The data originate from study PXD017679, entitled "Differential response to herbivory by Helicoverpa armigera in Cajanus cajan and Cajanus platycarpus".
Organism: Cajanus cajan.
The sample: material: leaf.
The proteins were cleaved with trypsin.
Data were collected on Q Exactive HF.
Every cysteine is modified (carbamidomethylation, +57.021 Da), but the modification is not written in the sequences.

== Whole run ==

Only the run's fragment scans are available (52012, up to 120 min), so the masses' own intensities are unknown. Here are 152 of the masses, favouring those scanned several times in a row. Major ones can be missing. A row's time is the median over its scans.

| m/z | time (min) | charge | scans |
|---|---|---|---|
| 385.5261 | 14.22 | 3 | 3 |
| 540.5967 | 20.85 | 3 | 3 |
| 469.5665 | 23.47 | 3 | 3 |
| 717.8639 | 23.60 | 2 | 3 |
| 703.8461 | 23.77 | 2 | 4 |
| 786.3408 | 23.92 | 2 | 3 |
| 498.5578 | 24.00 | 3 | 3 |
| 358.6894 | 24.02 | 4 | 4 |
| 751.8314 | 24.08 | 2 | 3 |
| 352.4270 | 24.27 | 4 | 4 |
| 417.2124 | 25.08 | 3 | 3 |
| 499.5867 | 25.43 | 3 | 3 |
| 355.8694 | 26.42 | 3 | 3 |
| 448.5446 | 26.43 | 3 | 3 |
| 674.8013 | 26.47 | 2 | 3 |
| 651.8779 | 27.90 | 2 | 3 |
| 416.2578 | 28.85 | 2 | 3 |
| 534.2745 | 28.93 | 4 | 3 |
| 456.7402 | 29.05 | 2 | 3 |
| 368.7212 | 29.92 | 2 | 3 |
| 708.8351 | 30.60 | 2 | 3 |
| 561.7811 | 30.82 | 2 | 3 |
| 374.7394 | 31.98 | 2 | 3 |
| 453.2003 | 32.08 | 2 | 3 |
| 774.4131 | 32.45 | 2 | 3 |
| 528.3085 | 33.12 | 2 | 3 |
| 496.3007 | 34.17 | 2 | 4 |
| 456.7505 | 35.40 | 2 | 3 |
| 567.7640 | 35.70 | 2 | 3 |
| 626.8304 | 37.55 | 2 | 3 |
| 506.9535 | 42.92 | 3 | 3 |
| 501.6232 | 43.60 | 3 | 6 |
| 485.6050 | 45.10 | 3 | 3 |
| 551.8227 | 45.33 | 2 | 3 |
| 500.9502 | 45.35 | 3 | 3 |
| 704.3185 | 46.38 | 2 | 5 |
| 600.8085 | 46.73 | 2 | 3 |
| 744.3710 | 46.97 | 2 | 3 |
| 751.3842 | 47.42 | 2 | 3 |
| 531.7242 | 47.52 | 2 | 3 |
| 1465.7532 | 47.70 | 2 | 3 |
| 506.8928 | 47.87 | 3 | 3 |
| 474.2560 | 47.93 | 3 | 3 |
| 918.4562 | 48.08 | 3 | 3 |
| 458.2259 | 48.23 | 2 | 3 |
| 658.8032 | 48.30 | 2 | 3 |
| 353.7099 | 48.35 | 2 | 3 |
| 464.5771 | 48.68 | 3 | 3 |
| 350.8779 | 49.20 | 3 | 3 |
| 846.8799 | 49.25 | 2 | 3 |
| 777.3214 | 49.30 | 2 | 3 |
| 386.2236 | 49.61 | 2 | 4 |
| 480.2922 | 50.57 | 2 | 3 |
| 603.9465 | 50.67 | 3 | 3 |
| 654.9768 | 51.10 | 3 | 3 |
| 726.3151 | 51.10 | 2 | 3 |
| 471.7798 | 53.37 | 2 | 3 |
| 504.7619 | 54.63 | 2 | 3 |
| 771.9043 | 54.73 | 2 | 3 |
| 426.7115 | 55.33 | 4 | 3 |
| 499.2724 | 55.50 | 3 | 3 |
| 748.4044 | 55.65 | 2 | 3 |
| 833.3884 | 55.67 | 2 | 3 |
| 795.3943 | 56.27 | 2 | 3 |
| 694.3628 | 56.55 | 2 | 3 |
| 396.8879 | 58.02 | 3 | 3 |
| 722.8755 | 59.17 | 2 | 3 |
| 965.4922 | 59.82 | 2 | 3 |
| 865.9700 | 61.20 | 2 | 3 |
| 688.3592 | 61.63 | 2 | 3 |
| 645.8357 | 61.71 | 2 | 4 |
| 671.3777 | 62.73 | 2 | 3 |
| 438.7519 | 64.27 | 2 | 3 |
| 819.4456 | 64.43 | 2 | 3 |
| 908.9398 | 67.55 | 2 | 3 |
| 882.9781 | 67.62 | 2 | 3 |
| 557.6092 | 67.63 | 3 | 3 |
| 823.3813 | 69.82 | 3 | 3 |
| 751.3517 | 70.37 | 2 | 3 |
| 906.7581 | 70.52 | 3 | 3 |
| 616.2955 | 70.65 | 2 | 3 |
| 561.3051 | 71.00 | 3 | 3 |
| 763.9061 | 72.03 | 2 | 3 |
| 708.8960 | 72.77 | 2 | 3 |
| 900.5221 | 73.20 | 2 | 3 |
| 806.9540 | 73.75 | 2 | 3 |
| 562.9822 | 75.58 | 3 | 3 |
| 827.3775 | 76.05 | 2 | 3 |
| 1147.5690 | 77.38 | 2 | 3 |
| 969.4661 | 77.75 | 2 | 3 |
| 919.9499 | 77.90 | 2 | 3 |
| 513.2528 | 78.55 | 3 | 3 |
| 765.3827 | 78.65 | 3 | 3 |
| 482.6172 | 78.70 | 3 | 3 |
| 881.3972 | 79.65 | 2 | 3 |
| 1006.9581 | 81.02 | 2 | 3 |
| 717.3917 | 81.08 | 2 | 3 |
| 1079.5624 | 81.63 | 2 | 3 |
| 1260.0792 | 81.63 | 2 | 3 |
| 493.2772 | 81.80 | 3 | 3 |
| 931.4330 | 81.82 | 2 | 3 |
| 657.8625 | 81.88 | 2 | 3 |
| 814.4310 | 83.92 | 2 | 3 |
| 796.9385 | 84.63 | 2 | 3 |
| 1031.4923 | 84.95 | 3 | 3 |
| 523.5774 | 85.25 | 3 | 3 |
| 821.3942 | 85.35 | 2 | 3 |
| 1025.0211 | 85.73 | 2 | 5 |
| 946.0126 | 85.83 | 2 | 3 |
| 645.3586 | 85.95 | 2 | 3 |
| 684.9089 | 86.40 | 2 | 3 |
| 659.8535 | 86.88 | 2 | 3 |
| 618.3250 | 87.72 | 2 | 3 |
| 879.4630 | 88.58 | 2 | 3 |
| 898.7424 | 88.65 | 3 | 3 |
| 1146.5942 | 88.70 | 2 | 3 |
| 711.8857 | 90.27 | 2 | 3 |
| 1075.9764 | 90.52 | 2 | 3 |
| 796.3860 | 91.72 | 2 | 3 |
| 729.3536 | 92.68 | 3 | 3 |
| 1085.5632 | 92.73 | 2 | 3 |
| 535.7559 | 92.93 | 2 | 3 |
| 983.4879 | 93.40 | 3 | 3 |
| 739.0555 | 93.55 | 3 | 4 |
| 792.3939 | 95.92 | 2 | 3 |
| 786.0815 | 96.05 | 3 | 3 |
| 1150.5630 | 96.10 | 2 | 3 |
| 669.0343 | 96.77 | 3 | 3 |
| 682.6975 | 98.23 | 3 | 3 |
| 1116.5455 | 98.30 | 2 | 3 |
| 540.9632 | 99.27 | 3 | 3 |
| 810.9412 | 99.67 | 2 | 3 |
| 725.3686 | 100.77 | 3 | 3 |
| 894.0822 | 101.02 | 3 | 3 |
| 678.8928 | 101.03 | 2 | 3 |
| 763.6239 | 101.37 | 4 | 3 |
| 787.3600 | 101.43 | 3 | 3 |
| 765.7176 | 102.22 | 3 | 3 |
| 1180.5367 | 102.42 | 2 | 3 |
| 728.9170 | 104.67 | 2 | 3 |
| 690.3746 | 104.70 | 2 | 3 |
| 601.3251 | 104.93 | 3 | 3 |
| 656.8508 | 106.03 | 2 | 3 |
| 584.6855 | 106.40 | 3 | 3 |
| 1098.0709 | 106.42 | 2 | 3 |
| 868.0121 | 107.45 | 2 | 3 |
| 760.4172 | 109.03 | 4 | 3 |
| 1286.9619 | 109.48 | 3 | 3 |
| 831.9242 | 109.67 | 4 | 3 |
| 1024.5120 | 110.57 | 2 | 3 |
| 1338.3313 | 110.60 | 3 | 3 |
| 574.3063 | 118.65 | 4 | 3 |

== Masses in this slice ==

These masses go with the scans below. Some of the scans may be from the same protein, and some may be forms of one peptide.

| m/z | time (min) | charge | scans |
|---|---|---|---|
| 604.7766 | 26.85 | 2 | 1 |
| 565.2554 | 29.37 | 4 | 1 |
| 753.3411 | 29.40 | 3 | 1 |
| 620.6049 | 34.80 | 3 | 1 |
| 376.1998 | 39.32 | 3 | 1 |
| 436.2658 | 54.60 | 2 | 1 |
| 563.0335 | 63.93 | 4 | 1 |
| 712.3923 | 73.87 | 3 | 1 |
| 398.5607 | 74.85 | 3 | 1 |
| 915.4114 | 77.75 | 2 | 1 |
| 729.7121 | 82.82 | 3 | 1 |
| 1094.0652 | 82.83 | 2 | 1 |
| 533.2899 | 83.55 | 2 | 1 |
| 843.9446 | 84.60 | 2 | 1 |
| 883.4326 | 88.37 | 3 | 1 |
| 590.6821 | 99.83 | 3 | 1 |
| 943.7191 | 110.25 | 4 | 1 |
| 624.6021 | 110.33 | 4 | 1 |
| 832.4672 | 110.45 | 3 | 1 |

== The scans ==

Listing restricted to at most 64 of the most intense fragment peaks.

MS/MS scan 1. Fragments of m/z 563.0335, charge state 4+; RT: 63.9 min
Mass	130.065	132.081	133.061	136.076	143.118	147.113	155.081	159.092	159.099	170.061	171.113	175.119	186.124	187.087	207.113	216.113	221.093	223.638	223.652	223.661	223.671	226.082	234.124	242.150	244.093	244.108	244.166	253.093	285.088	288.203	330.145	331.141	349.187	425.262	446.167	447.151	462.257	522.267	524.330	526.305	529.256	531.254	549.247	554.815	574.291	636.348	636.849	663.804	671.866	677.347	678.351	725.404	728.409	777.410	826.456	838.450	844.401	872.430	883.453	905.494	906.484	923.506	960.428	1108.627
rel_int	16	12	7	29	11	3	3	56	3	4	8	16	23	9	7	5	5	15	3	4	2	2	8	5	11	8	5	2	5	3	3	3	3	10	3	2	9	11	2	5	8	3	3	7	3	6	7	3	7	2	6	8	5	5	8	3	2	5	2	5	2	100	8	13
Labelled peaks: 923.506 [y8]; 159.092 [immonium W]; 136.076 [immonium Y]; 186.124 [int. GK]; 175.119 [y1]; 1108.627 [y10]; 143.118 [int. GI-28]; 244.093 [int. DQ]; 425.262 [y3]; 462.257 [y8^2]; 725.404 [y6]; 171.113 [int. GI]; 826.456 [y7]; 244.108 [int. GW]; 960.428 [b9-18]; 554.815 [y10^2]; 636.849 [y11^2+i]; 671.866 [y12^2]; 636.348 [y11^2]; 905.494 [y8-18]; 526.305 [y9^2]; 221.093 [int. YG]; 728.409 [y13^2]; 216.113 [int. GW-28]; 242.150 [int. GIA]; 331.141 [b3]; 446.167 [b4]; 349.187 [int. YGK]; 838.450 [y15^2]; 288.203 [y2]; 663.804 [b12^2]; 906.484 [y8-17]; 524.330 [y4]
Proposed sequence: SGWDQYGIAYGKPTSNVHIR (very strong, 99%)

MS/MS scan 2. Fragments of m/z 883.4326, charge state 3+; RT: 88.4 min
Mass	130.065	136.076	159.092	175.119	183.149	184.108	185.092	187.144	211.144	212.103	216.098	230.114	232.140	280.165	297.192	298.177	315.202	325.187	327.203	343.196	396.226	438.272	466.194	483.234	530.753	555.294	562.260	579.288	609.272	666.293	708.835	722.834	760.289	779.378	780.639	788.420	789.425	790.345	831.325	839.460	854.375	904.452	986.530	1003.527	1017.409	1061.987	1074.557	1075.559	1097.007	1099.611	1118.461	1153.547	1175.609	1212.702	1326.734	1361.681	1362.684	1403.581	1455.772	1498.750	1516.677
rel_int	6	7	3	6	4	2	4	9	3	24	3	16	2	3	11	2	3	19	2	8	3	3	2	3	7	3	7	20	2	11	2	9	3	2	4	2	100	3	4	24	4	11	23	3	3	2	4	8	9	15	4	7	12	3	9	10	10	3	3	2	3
Labelled peaks: 789.425 [y7]; 212.103 [b3-18]; 579.288 [y5]; 325.187 [b4-18]; 230.114 [b3]; 1175.609 [y11]; 904.452 [y8]; 1362.684 [y12+i]; 1361.681 [y12]; 1075.559 [y10+i]; 343.196 [b4]; 562.260 [y5-17]; 136.076 [immonium Y]; 175.119 [y1]; 183.149 [int. PL-28]; 185.092 [int. PS]; 1074.557 [y10]; 280.165 [int. LPS-18]; 315.202 [a4]; 1003.527 [y9]; 159.092 [immonium W]; 211.144 [int. PL]; 216.098 [int. SQ]; 438.272 [b5-18]; 232.140 [y2]; 1498.750 [y13]; 298.177 [int. LPS]
Proposed sequence: GATIIASQDYEHWTAVDPLPSYGR via the M+1 peak (strong, 95%)

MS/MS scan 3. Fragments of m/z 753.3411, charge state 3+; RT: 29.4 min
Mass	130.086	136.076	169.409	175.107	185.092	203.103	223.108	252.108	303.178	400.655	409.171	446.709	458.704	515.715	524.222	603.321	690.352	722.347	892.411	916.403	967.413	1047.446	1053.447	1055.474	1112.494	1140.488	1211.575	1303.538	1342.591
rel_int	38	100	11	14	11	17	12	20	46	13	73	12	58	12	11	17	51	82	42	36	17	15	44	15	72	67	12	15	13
Labelled peaks: 136.076 [immonium Y]; 409.171 [b7^2]; 1112.494 [y11]; 458.704 [b8^2]; 690.352 [y7]; 303.178 [y3]; 892.411 [y9]; 916.403 [b8]; 252.108 [b2]; 603.321 [y6]; 1047.446 [b9]; 1055.474 [y10]; 1342.591 [y13]; 400.655 [b7-17^2]; 1211.575 [y12]; 446.709 [y9^2]; 515.715 [b9-17^2]; 524.222 [b9^2]
Proposed sequence: NHNGHQEVMVGYSDSGKDAGR (very strong, 99%)

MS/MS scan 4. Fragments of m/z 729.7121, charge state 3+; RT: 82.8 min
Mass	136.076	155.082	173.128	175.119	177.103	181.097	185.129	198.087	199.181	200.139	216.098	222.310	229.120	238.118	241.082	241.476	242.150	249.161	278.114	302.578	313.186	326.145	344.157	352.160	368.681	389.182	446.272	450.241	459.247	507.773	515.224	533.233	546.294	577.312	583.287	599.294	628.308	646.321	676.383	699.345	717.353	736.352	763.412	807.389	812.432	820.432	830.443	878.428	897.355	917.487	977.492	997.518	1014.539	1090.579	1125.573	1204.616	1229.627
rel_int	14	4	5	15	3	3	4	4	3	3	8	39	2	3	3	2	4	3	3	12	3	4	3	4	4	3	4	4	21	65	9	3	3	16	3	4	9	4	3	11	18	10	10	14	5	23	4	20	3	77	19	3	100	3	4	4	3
Labelled peaks: 1014.539 [y10]; 917.487 [y9]; 507.773 [y10^2]; 820.432 [y8]; 459.247 [y9^2]; 717.353 [b8]; 577.312 [y5]; 175.119 [y1]; 136.076 [immonium Y]; 699.345 [b8-18]; 763.412 [y7]; 628.308 [b7-18]; 515.224 [b6-18]; 216.098 [int. QS]; 812.432 [b9-18]; 1125.573 [y11-17]; 155.082 [int. GP]; 446.272 [y4]; 198.087 [int. QS-18]; 326.145 [int. QSQ-18]; 352.160 [b5-18]; 185.129 [int. LA]; 242.150 [int. IQ]; 450.241 [y9-18^2]; 830.443 [b9]; 646.321 [b7]; 676.383 [y6]; 313.186 [int. AIQ]; 533.233 [b6]; 344.157 [int. QSQ]; 997.518 [y10-17]; 389.182 [int. VMGT]; 1229.627 [y12]; 546.294 [int. PTYLA]
Proposed sequence: GGGPTYLAIQSQPPGSVMGTLR (very strong, 99%)
Another precursor seems to contribute: FGQEEETYNIVAAHGYFGR, charge 3, m/z 730.01; its peaks: 599.294 [y5]; 736.352 [y6]; 807.389 [y7]; 878.428 [y8]; 977.492 [y9]; 1090.579 [y10]; 1204.616 [y11]

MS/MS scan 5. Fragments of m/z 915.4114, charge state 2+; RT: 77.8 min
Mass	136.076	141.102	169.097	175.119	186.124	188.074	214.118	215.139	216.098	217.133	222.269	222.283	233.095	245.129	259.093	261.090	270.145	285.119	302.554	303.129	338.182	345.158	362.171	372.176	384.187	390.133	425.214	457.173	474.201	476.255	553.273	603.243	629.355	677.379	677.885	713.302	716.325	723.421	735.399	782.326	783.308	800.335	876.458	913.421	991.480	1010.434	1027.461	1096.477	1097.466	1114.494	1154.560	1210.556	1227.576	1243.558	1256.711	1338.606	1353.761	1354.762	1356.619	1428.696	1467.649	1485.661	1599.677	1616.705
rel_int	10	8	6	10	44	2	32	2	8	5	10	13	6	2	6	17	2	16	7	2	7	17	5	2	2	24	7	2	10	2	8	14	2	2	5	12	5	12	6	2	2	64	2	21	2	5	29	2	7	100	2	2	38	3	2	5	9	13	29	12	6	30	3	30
Labelled peaks: 1114.494 [y9]; 800.335 [y6]; 186.124 [a2]; 1227.576 [y10]; 214.118 [b2]; 1485.661 [y12]; 1616.705 [y13]; 1027.461 [y8]; 1356.619 [y11]; 390.133 [int. MEE]; 913.421 [y7]; 345.158 [b3]; 261.090 [int. ME]; 603.243 [b5]; 713.302 [y5]; 136.076 [immonium Y]; 474.201 [b4]; 175.119 [y1]; 553.273 [y4]; 216.098 [int. QS]; 425.214 [y3]; 338.182 [y2]; 1097.466 [y9-17]; 233.095 [int. ME-28]; 259.093 [int. EE]; 1467.649 [y12-18]; 1010.434 [y8-17]; 716.325 [b6]; 1338.606 [y11-18]; 1599.677 [y13-17]; 1210.556 [y10-17]; 783.308 [y6-17]; 457.173 [b4-17]; 782.326 [y6-18]; 372.176 [int. EEI]; 1096.477 [y9-18]
Proposed sequence: NVMEEISNISCQSYR (very strong, 99%)

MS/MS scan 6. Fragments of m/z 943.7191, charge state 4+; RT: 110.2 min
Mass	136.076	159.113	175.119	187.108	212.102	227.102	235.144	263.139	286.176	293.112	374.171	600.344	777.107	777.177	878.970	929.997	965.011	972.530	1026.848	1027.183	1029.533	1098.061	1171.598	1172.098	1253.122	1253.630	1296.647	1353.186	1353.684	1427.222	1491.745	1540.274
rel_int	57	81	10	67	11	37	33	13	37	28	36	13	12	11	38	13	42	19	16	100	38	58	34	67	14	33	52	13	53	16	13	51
Labelled peaks: 1027.183 [y27^3+i]; 159.113 [a2]; 187.108 [b2]; 1172.098 [y21^2+i]; 1098.061 [y20^2]; 136.076 [immonium Y]; 1353.684 [y24^2+i]; 1296.647 [y23^2]; 965.011 [y18^2]; 878.970 [y16^2]; 1029.533 [y19^2]; 286.176 [b3]; 227.102 [int. PE]; 374.171 [int. PEF]; 1171.598 [y21^2]; 235.144 [int. VY-28]; 1253.630 [y22^2+i]; 293.112 [int. YE]; 1026.848 [y27^3]; 1253.122 [y22^2]; 1353.186 [y24^2]; 263.139 [int. VY]; 212.102 [int. NP]; 175.119 [y1]
Proposed sequence: SVVYENPEFLSYFHEATPEAELGFLNIGSRPTR via the M+2 peak (strong, 90%)

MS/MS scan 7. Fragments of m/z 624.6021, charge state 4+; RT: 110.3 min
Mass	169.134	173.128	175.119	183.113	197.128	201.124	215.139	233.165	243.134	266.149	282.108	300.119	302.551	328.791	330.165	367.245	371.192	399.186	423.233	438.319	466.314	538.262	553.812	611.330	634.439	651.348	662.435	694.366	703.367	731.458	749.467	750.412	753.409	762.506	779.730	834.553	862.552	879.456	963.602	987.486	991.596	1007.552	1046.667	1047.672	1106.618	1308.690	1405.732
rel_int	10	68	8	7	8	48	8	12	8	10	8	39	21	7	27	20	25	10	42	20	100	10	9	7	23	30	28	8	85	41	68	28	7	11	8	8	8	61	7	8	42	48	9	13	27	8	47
Labelled peaks: 466.314 [b4]; 703.367 [y12^2]; 173.128 [int. SI-28]; 749.467 [b7]; 879.456 [y7]; 1007.552 [y8]; 201.124 [int. SI]; 1405.732 [y12]; 991.596 [b9]; 423.233 [y3]; 731.458 [b7-18]; 300.119 [int. PSD]; 651.348 [y5]; 750.412 [y6]; 662.435 [b6]; 330.165 [int. SIE]; 1106.618 [y9]; 634.439 [a6]; 367.245 [b3]; 438.319 [a4]; 169.134 [int. VP-28]; 538.262 [y4]; 399.186 [int. VPSD]; 553.812 [y9^2]; 175.119 [y1]; 215.139 [int. IE-28]; 282.108 [int. PSD-18]; 694.366 [y12-18^2]; 243.134 [int. IE]; 834.553 [a8]; 1308.690 [y11]; 197.128 [int. VP]; 862.552 [b8]; 963.602 [a9]; 611.330 [y10^2]; 183.113 [int. SI-18]
Proposed sequence: RPLVPVSIEVPSDVKEVLDTFR (very strong, 99%)

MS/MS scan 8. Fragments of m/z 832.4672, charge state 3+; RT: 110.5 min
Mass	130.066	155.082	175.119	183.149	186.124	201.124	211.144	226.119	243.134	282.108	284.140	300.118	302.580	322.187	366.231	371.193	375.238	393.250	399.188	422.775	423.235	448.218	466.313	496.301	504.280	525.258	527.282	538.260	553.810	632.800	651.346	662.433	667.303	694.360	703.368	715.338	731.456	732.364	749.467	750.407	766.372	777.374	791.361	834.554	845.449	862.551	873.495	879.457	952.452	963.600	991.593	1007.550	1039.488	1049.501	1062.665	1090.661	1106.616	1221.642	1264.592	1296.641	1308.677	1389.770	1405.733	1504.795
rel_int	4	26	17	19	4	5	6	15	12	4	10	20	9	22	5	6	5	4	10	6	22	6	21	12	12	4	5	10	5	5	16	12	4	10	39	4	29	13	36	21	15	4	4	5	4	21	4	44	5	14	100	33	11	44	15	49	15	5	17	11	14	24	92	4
Same neutral mass as scan 7, in a different charge state and at about the same time. Shared peaks include that scan's y6, y7, y8, y9, y9^2, y11, y12 and y12^2.
Labelled peaks: 991.593 [b9]; 1405.733 [y12]; 1090.661 [b10]; 879.457 [y7]; 703.368 [y12^2]; 749.467 [b7]; 1007.550 [y8]; 731.456 [b7-18]; 1389.770 [b13]; 322.187 [y2]; 423.235 [y3]; 466.313 [b4]; 750.407 [y6]; 862.551 [b8]; 300.118 [int. PSD]; 183.149 [int. PL-28]; 175.119 [y1]; 651.346 [y5]; 1106.616 [y9]; 1062.665 [a10]; 963.600 [a9]; 1308.677 [y11]; 496.301 [b9^2]; 243.134 [int. IE]; 504.280 [y8^2]; 662.433 [b6]; 538.260 [y4]; 694.360 [y12-18^2]; 399.188 [int. VPSD]; 422.775 [b8-18^2]; 211.144 [int. PL]; 553.810 [y9^2]; 1221.642 [y10]; 834.554 [a8]; 375.238 [b7^2]; 201.124 [int. SI]; 527.282 [int. PSDVK]; 366.231 [b7-18^2]; 1504.795 [y13]; 873.495 [b16^2]; 282.108 [int. PSD-18]
Proposed sequence: RPLVPVSIEVPSDVKEVLDTFR (very strong, 99%)

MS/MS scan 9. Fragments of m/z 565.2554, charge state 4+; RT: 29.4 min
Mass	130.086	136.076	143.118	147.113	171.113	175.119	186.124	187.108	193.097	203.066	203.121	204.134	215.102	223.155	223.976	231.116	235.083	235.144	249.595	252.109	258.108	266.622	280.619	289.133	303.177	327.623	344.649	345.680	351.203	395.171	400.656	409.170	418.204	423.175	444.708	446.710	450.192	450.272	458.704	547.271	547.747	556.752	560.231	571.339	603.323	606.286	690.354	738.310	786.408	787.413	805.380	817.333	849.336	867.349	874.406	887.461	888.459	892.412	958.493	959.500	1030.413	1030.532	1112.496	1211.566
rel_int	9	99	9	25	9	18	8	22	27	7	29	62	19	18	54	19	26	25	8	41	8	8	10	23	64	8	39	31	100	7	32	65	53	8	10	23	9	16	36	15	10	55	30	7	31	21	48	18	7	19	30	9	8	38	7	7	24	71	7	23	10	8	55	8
Same neutral mass as scan 3, at another charge and at about the same time. Shared peaks include that scan's b8^2, y3, y6, y7, y9, y9^2, y11 and y12.
Labelled peaks: 136.076 [immonium Y]; 892.412 [y9]; 409.170 [b7^2]; 303.177 [y3]; 1112.496 [y11]; 556.752 [y11^2]; 418.204 [y4]; 690.354 [y7]; 252.109 [b2]; 344.649 [b6^2]; 458.704 [b8^2]; 400.656 [b7-17^2]; 345.680 [y7^2]; 603.323 [y6]; 805.380 [y8]; 560.231 [b5]; 203.121 [int. VM-28]; 235.083 [b2-17]; 446.710 [y9^2]; 606.286 [y12^2]; 231.116 [int. VM]; 175.119 [y1]; 1030.413 [b9-17]; 547.747 [y11-18^2]; 280.619 [b5^2]; 450.192 [b8-17^2]; 817.333 [b7]; 258.108 [int. QE]; 186.124 [int. GK]; 1211.566 [y12]; 423.175 [b4]; 874.406 [y9-18]; 203.066 [int. SD]
Proposed sequence: NHNGHQEVMVGYSDSGKDAGR (very strong, 99%)

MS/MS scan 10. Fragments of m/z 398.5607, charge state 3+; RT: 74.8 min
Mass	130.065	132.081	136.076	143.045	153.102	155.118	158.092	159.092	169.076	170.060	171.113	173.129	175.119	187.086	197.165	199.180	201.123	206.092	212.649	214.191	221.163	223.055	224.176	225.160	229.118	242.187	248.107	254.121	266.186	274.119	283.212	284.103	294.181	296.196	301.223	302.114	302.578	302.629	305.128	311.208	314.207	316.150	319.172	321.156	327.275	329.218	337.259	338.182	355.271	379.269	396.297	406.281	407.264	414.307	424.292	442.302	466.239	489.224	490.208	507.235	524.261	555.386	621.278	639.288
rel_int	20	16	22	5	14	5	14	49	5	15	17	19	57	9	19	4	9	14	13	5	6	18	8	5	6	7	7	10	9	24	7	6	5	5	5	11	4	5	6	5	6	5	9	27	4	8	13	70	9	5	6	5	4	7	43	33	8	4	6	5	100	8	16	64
Labelled peaks: 524.261 [y3]; 338.182 [y2]; 639.288 [y4]; 175.119 [y1]; 159.092 [immonium W]; 424.292 [b4-18]; 442.302 [b4]; 321.156 [y2-17]; 274.119 [int. DW-28]; 136.076 [immonium Y]; 173.129 [int. LS-28]; 621.278 [y4-18]; 158.092 [y1-17]; 212.649 [b4-18^2]; 337.259 [b3-18]; 302.114 [int. DW]; 254.121 [y3-17^2]; 201.123 [int. LS]; 355.271 [b3]; 555.386 [b5]; 224.176 [b2-18]; 242.187 [b2]; 414.307 [a4]; 314.207 [int. LLS]; 229.118 [int. ID]; 507.235 [y3-17]; 225.160 [b2-17]; 316.150 [int. SID]; 296.196 [int. LLS-18]; 214.191 [a2]; 327.275 [a3]
Proposed sequence: KLLSIDWYR (very strong, 99%)

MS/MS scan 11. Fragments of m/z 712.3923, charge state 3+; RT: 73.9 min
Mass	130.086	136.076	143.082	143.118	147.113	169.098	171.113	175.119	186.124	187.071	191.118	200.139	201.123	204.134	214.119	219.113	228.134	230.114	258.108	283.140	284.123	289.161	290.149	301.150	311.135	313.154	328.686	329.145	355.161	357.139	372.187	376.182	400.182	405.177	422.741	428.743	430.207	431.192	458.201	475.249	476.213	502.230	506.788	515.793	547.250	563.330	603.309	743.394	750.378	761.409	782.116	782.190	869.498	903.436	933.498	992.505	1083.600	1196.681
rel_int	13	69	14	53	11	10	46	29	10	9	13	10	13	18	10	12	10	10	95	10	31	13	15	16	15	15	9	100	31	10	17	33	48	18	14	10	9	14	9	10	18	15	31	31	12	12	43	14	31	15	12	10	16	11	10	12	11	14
Labelled peaks: 329.145 [int. VGDG]; 143.118 [a2]; 171.113 [b2]; 603.309 [y7]; 376.182 [y4]; 506.788 [b10-18^2]; 750.378 [y8]; 515.793 [b10^2]; 204.134 [y2]; 405.177 [int. EFGA]; 301.150 [y3-18]; 422.741 [b8^2]; 130.086 [y1-17]; 992.505 [y10]; 563.330 [b11-18^2]; 147.113 [y1]; 933.498 [y18^2]; 186.124 [y2-18]; 475.249 [y5]; 228.134 [int. GAV]
Proposed sequence: AVVPRPHSVSILEFGAVGDGK (very strong, 99%)

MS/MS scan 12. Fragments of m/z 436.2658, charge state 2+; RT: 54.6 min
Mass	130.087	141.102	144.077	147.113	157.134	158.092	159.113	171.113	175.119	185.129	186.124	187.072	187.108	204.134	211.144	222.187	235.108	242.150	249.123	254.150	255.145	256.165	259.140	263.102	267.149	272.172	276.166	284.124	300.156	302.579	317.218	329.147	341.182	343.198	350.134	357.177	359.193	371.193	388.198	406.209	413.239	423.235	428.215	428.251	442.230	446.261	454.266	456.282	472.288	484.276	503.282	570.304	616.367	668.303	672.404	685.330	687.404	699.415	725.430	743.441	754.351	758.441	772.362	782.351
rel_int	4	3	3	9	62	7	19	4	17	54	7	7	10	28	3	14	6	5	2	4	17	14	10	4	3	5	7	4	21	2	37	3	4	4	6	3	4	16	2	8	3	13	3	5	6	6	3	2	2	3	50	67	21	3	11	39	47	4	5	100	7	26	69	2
Labelled peaks: 157.134 [a2]; 185.129 [b2]; 503.282 [y5]; 687.404 [y7]; 317.218 [y3]; 204.134 [y2]; 758.441 [y8]; 616.367 [y6]; 300.156 [int. IGE]; 371.193 [int. AIGE]; 256.165 [b3]; 187.108 [y2-17]; 147.113 [y1]; 186.124 [y2-18]; 187.072 [int. GE]; 446.261 [y4]; 242.150 [int. AIG]; 428.251 [y4-18]; 130.087 [y1-17]; 171.113 [int. IG]; 357.177 [int. GELG]; 413.239 [int. IGEL]
Proposed sequence: LAAIGELGK (very strong, 99%)

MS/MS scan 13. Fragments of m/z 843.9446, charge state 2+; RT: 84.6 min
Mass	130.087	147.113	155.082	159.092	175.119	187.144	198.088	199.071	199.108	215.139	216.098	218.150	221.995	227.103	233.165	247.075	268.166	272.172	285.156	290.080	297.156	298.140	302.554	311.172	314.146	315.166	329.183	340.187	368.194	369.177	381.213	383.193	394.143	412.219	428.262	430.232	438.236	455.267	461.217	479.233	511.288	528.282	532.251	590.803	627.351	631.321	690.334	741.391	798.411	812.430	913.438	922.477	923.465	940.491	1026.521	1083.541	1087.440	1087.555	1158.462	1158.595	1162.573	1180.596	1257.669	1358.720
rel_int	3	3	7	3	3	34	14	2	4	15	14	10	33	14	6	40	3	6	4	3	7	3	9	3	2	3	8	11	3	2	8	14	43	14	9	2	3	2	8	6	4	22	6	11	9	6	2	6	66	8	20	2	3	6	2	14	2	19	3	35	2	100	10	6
Labelled peaks: 1158.595 [y10]; 187.144 [a2]; 528.282 [y4]; 1087.555 [y9]; 215.139 [b2]; 412.219 [b4-18]; 1257.669 [y11]; 218.150 [y2]; 627.351 [y5]; 381.213 [y3]; 461.217 [int. AFQN]; 812.430 [y7]; 329.183 [b3]; 297.156 [int. NTV-18]; 940.491 [y8]; 1358.720 [y12]; 285.156 [int. NAV]; 511.288 [b5-18]; 923.465 [y8-17]; 315.166 [int. NTV]; 130.087 [y1-17]; 311.172 [b3-18]; 147.113 [y1]; 430.232 [b4]; 314.146 [int. QNA]
Proposed sequence: TLNTVAFQNAVFYAK (very strong, 98%)
Another precursor seems to contribute: MDFIPGIDGPSEGVPR, charge 2, m/z 843.91; its peaks: 175.119 [y1]; 247.075 [b2]; 272.172 [y2]; 394.143 [b3]; 428.262 [y4]; 741.391 [y7]; 798.411 [y8]; 913.438 [y9]; 1026.521 [y10]; 1083.541 [y11]; 1180.596 [y12]

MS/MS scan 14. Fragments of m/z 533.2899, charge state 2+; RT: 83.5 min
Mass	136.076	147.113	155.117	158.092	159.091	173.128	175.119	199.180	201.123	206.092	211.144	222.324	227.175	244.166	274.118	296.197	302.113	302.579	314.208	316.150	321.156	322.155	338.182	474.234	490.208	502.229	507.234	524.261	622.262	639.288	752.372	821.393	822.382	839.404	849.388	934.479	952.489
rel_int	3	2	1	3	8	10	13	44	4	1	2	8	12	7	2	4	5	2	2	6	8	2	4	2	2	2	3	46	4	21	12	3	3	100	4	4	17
Relative to scan 10, this peptide measures about 128.10 Da lighter. Recurring here: scan 10's y1, y2, y3 and y4. Shifted by that mass: that scan's b3 to 227.175 (b2 here), b4 to 314.208 (b3 here).
Labelled peaks: 839.404 [y6]; 524.261 [y3]; 199.180 [a2]; 639.288 [y4]; 952.489 [y7]; 175.119 [y1]; 227.175 [b2]; 752.372 [y5]; 173.128 [int. LS-28]; 321.156 [y2-17]; 159.091 [immonium W]; 316.150 [int. SID]; 302.113 [int. DW]; 296.197 [b3-18]; 201.123 [int. LS]; 338.182 [y2]; 622.262 [y4-17]; 934.479 [y7-18]; 507.234 [y3-17]; 136.076 [immonium Y]; 821.393 [y6-18]; 158.092 [y1-17]; 822.382 [y6-17]; 274.118 [int. DW-28]; 502.229 [int. SIDW]; 314.208 [b3]
Proposed sequence: LLSIDWYR (very strong, 99%)

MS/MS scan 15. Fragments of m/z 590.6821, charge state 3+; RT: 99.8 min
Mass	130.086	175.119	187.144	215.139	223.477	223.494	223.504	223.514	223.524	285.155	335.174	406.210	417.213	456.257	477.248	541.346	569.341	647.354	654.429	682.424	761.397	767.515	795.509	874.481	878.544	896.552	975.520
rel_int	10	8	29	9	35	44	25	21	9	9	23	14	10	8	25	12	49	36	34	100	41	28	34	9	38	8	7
Labelled peaks: 682.424 [b6]; 569.341 [b5]; 761.397 [y8]; 878.544 [b8-18]; 647.354 [y7]; 795.509 [b7]; 654.429 [a6]; 187.144 [int. IT-28]; 767.515 [a7]; 477.248 [y5]; 335.174 [y3]; 406.210 [y4]; 541.346 [a5]; 130.086 [y1-17]; 874.481 [y9]; 215.139 [int. IT]; 285.155 [int. ING]; 896.552 [b8]; 456.257 [b4]; 975.520 [y10]
Proposed sequence: IRDALLITINGIAAGMK (very strong, 99%)

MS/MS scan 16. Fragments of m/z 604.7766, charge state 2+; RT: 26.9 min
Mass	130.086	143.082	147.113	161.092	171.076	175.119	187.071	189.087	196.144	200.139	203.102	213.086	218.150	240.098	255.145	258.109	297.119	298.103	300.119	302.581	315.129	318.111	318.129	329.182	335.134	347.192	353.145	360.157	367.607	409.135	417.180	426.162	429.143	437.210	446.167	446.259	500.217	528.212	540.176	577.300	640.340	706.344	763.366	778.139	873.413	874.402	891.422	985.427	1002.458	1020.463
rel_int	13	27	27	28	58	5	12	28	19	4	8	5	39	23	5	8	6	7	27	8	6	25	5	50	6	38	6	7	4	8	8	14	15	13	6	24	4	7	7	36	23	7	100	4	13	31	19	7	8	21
Labelled peaks: 763.366 [y7]; 171.076 [b2-18]; 329.182 [y3-18]; 218.150 [y2]; 347.192 [y3]; 577.300 [y5]; 874.402 [y8-17]; 161.092 [a2]; 189.087 [b2]; 300.119 [b3-18]; 147.113 [y1]; 318.111 [int. GEM]; 446.259 [y4]; 240.098 [int. EQ-18]; 1020.463 [y9]; 891.422 [y8]; 437.210 [y8-18^2]; 873.413 [y8-18]; 130.086 [y1-17]; 187.071 [int. GE]; 258.109 [int. EQ]; 417.180 [int. GEMV]; 1002.458 [y9-18]; 706.344 [y6]; 360.157 [int. EMV]; 315.129 [int. EQG]; 297.119 [int. EQG-18]; 446.167 [int. QGEM]; 318.129 [b3]; 200.139 [y2-18]
Proposed sequence: STEQGEMVEAK (very strong, 99%)

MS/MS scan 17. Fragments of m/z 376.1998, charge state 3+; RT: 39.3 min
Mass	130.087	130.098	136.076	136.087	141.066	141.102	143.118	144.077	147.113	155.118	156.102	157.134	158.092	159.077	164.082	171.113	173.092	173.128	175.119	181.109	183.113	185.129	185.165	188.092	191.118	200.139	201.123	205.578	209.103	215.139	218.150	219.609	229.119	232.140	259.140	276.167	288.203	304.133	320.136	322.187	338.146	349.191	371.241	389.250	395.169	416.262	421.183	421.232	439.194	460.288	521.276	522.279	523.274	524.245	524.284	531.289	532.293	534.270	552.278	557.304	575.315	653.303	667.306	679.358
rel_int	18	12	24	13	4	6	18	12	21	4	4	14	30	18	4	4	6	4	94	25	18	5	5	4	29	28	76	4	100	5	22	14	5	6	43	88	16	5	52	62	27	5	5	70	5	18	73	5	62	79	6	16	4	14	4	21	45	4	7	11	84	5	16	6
Labelled peaks: 209.103 [b2]; 175.119 [y1]; 276.167 [y2]; 575.315 [y5]; 460.288 [y4]; 201.123 [int. LD-28]; 421.183 [b4-18]; 389.250 [y3]; 439.194 [b4]; 320.136 [b3-18]; 259.140 [y2-17]; 158.092 [y1-17]; 338.146 [b3]; 181.109 [a2]; 667.306 [b6]; 157.134 [int. AI-28]; 557.304 [y5-18]; 552.278 [b5]; 229.119 [int. LD]; 215.139 [int. TL]; 371.241 [y3-18]; 185.129 [int. AI]; 534.270 [b5-18]; 524.284 [a5]
Proposed sequence: HAETLDAITR (very strong, 99%)

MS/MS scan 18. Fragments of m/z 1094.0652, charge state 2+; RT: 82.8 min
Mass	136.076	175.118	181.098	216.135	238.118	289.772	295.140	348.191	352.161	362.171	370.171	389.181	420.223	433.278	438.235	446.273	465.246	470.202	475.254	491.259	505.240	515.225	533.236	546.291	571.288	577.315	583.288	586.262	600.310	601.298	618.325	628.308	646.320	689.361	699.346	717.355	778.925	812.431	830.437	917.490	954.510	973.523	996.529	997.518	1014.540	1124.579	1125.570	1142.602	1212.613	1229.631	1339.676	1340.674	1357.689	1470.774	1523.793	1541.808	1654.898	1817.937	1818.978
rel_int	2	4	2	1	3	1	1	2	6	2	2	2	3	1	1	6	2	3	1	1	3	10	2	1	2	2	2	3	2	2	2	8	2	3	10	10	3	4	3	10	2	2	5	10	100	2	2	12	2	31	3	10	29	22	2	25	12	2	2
The same neutral mass as scan 4, at another charge and at about the same time. Recurring here: scan 4's b8, b9, y1, y4, y5, y9, y10 and y12.
Labelled peaks: 1014.540 [y10]; 1229.631 [y12]; 1357.689 [y13]; 1541.808 [y15]; 1470.774 [y14]; 1142.602 [y11]; 1654.898 [y16]; 699.346 [b8-18]; 515.225 [b6-18]; 997.518 [y10-17]; 917.490 [y9]; 1340.674 [y13-17]; 717.355 [b8]; 628.308 [b7-18]; 352.161 [b5-18]; 446.273 [y4]; 996.529 [y10-18]; 812.431 [b9-18]; 175.118 [y1]; 830.437 [b9]; 505.240 [a6]; 689.361 [a8]; 1339.676 [y13-18]; 618.325 [a7]; 370.171 [b5]; 533.236 [b6]; 646.320 [b7]; 577.315 [y5]; 362.171 [int. PTY]; 1125.570 [y11-17]; 1212.613 [y12-17]; 1124.579 [y11-18]; 1523.793 [y15-18]; 136.076 [immonium Y]; 348.191 [int. YLA]; 438.235 [int. PPGSV]; 546.291 [int. PTYLA]; 475.254 [int. PTYL]
Proposed sequence: GGGPTYLAIQSQPPGSVMGTLR (very strong, 99%)

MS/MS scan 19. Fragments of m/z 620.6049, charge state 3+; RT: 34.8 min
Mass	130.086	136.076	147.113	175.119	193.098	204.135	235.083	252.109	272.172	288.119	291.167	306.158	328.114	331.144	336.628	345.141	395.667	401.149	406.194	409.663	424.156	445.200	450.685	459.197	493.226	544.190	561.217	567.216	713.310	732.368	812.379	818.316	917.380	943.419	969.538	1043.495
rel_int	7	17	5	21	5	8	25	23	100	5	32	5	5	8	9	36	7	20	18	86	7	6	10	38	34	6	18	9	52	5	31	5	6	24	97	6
Labelled peaks: 409.663 [b7^2]; 713.310 [y7]; 459.197 [b8^2]; 345.141 [b6^2]; 493.226 [y5]; 291.167 [y3]; 812.379 [y8]; 235.083 [b2-17]; 943.419 [y9]; 252.109 [b2]; 401.149 [b7-17^2]; 406.194 [y4]; 561.217 [b5]; 136.076 [immonium Y]; 450.685 [b8-17^2]; 336.628 [b6-17^2]; 204.135 [y2]; 130.086 [y1-17]; 424.156 [b4]; 544.190 [b5-17]; 917.380 [b8]; 147.113 [y1]; 818.316 [b7]
Proposed sequence: NHN[Deamidated]GHQEVMVGYSDSGK (strong, 95%)

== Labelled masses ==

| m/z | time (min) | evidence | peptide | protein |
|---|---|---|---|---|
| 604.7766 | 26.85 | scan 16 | STEQGEMVEAK | phosphoenolpyruvate carboxylase (A0A151SE33) |
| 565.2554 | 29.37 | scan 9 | NHNGHQEVMVGYSDSGKDAGR | phosphoenolpyruvate carboxylase (A0A151SE33) |
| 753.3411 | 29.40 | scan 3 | NHNGHQEVMVGYSDSGKDAGR | phosphoenolpyruvate carboxylase (A0A151SE33) |
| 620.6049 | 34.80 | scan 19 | NHN[Deamidated]GHQEVMVGYSDSGK | phosphoenolpyruvate carboxylase (A0A151SE33) |
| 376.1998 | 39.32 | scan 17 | HAETLDAITR | phosphoenolpyruvate carboxylase (A0A151SE33) |
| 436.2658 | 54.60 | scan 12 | LAAIGELGK | phosphoenolpyruvate carboxylase (A0A151SE33) |
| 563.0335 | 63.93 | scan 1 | SGWDQYGIAYGKPTSNVHIR | Polygalacturonase (A0A151U4R6) |
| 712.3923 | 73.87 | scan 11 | AVVPRPHSVSILEFGAVGDGK | Polygalacturonase (A0A151U4R6) |
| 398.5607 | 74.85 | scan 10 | KLLSIDWYR | phosphoenolpyruvate carboxylase (A0A151SE33) |
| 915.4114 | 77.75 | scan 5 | NVMEEISNISCQSYR | phosphoenolpyruvate carboxylase (A0A151SE33) |
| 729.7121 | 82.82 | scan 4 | GGGPTYLAIQSQPPGSVMGTLR | phosphoenolpyruvate carboxylase (A0A151SE33) |
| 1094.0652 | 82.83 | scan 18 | GGGPTYLAIQSQPPGSVMGTLR | phosphoenolpyruvate carboxylase (A0A151SE33) |
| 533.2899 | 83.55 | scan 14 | LLSIDWYR | phosphoenolpyruvate carboxylase (A0A151SE33) |
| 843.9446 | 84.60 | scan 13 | TLNTVAFQNAVFYAK | Polygalacturonase (A0A151U4R6) |
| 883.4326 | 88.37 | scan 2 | GATIIASQDYEHWTAVDPLPSYGR via the M+1 peak | Polygalacturonase (A0A151U4R6) |
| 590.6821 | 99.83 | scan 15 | IRDALLITINGIAAGMK | phosphoenolpyruvate carboxylase (A0A151SE33) |
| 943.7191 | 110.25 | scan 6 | SVVYENPEFLSYFHEATPEAELGFLNIGSRPTR via the M+2 peak | phosphoenolpyruvate carboxylase (A0A151SE33) |
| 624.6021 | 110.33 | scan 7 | RPLVPVSIEVPSDVKEVLDTFR | phosphoenolpyruvate carboxylase (A0A151SE33) |
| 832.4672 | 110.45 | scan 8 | RPLVPVSIEVPSDVKEVLDTFR | phosphoenolpyruvate carboxylase (A0A151SE33) |

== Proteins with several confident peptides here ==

- Scans 1, 2, 11 and 13: 4 peptides of Polygalacturonase (KK1_006898, A0A151U4R6). These scans cover residues 31-66, 101-124 and 255-274 of its 455 residues.
- Scans 3, 4, 5, 6, 7, 8, 9, 10, 12, 14, 15, 16, 17, 18 and 19: 12 peptides of phosphoenolpyruvate carboxylase (KK1_025033, A0A151SE33). These scans cover residues 549-558, 585-606, 642-650, 678-686, 692-712, 750-782, 818-865 and 949-965 of its 968 residues.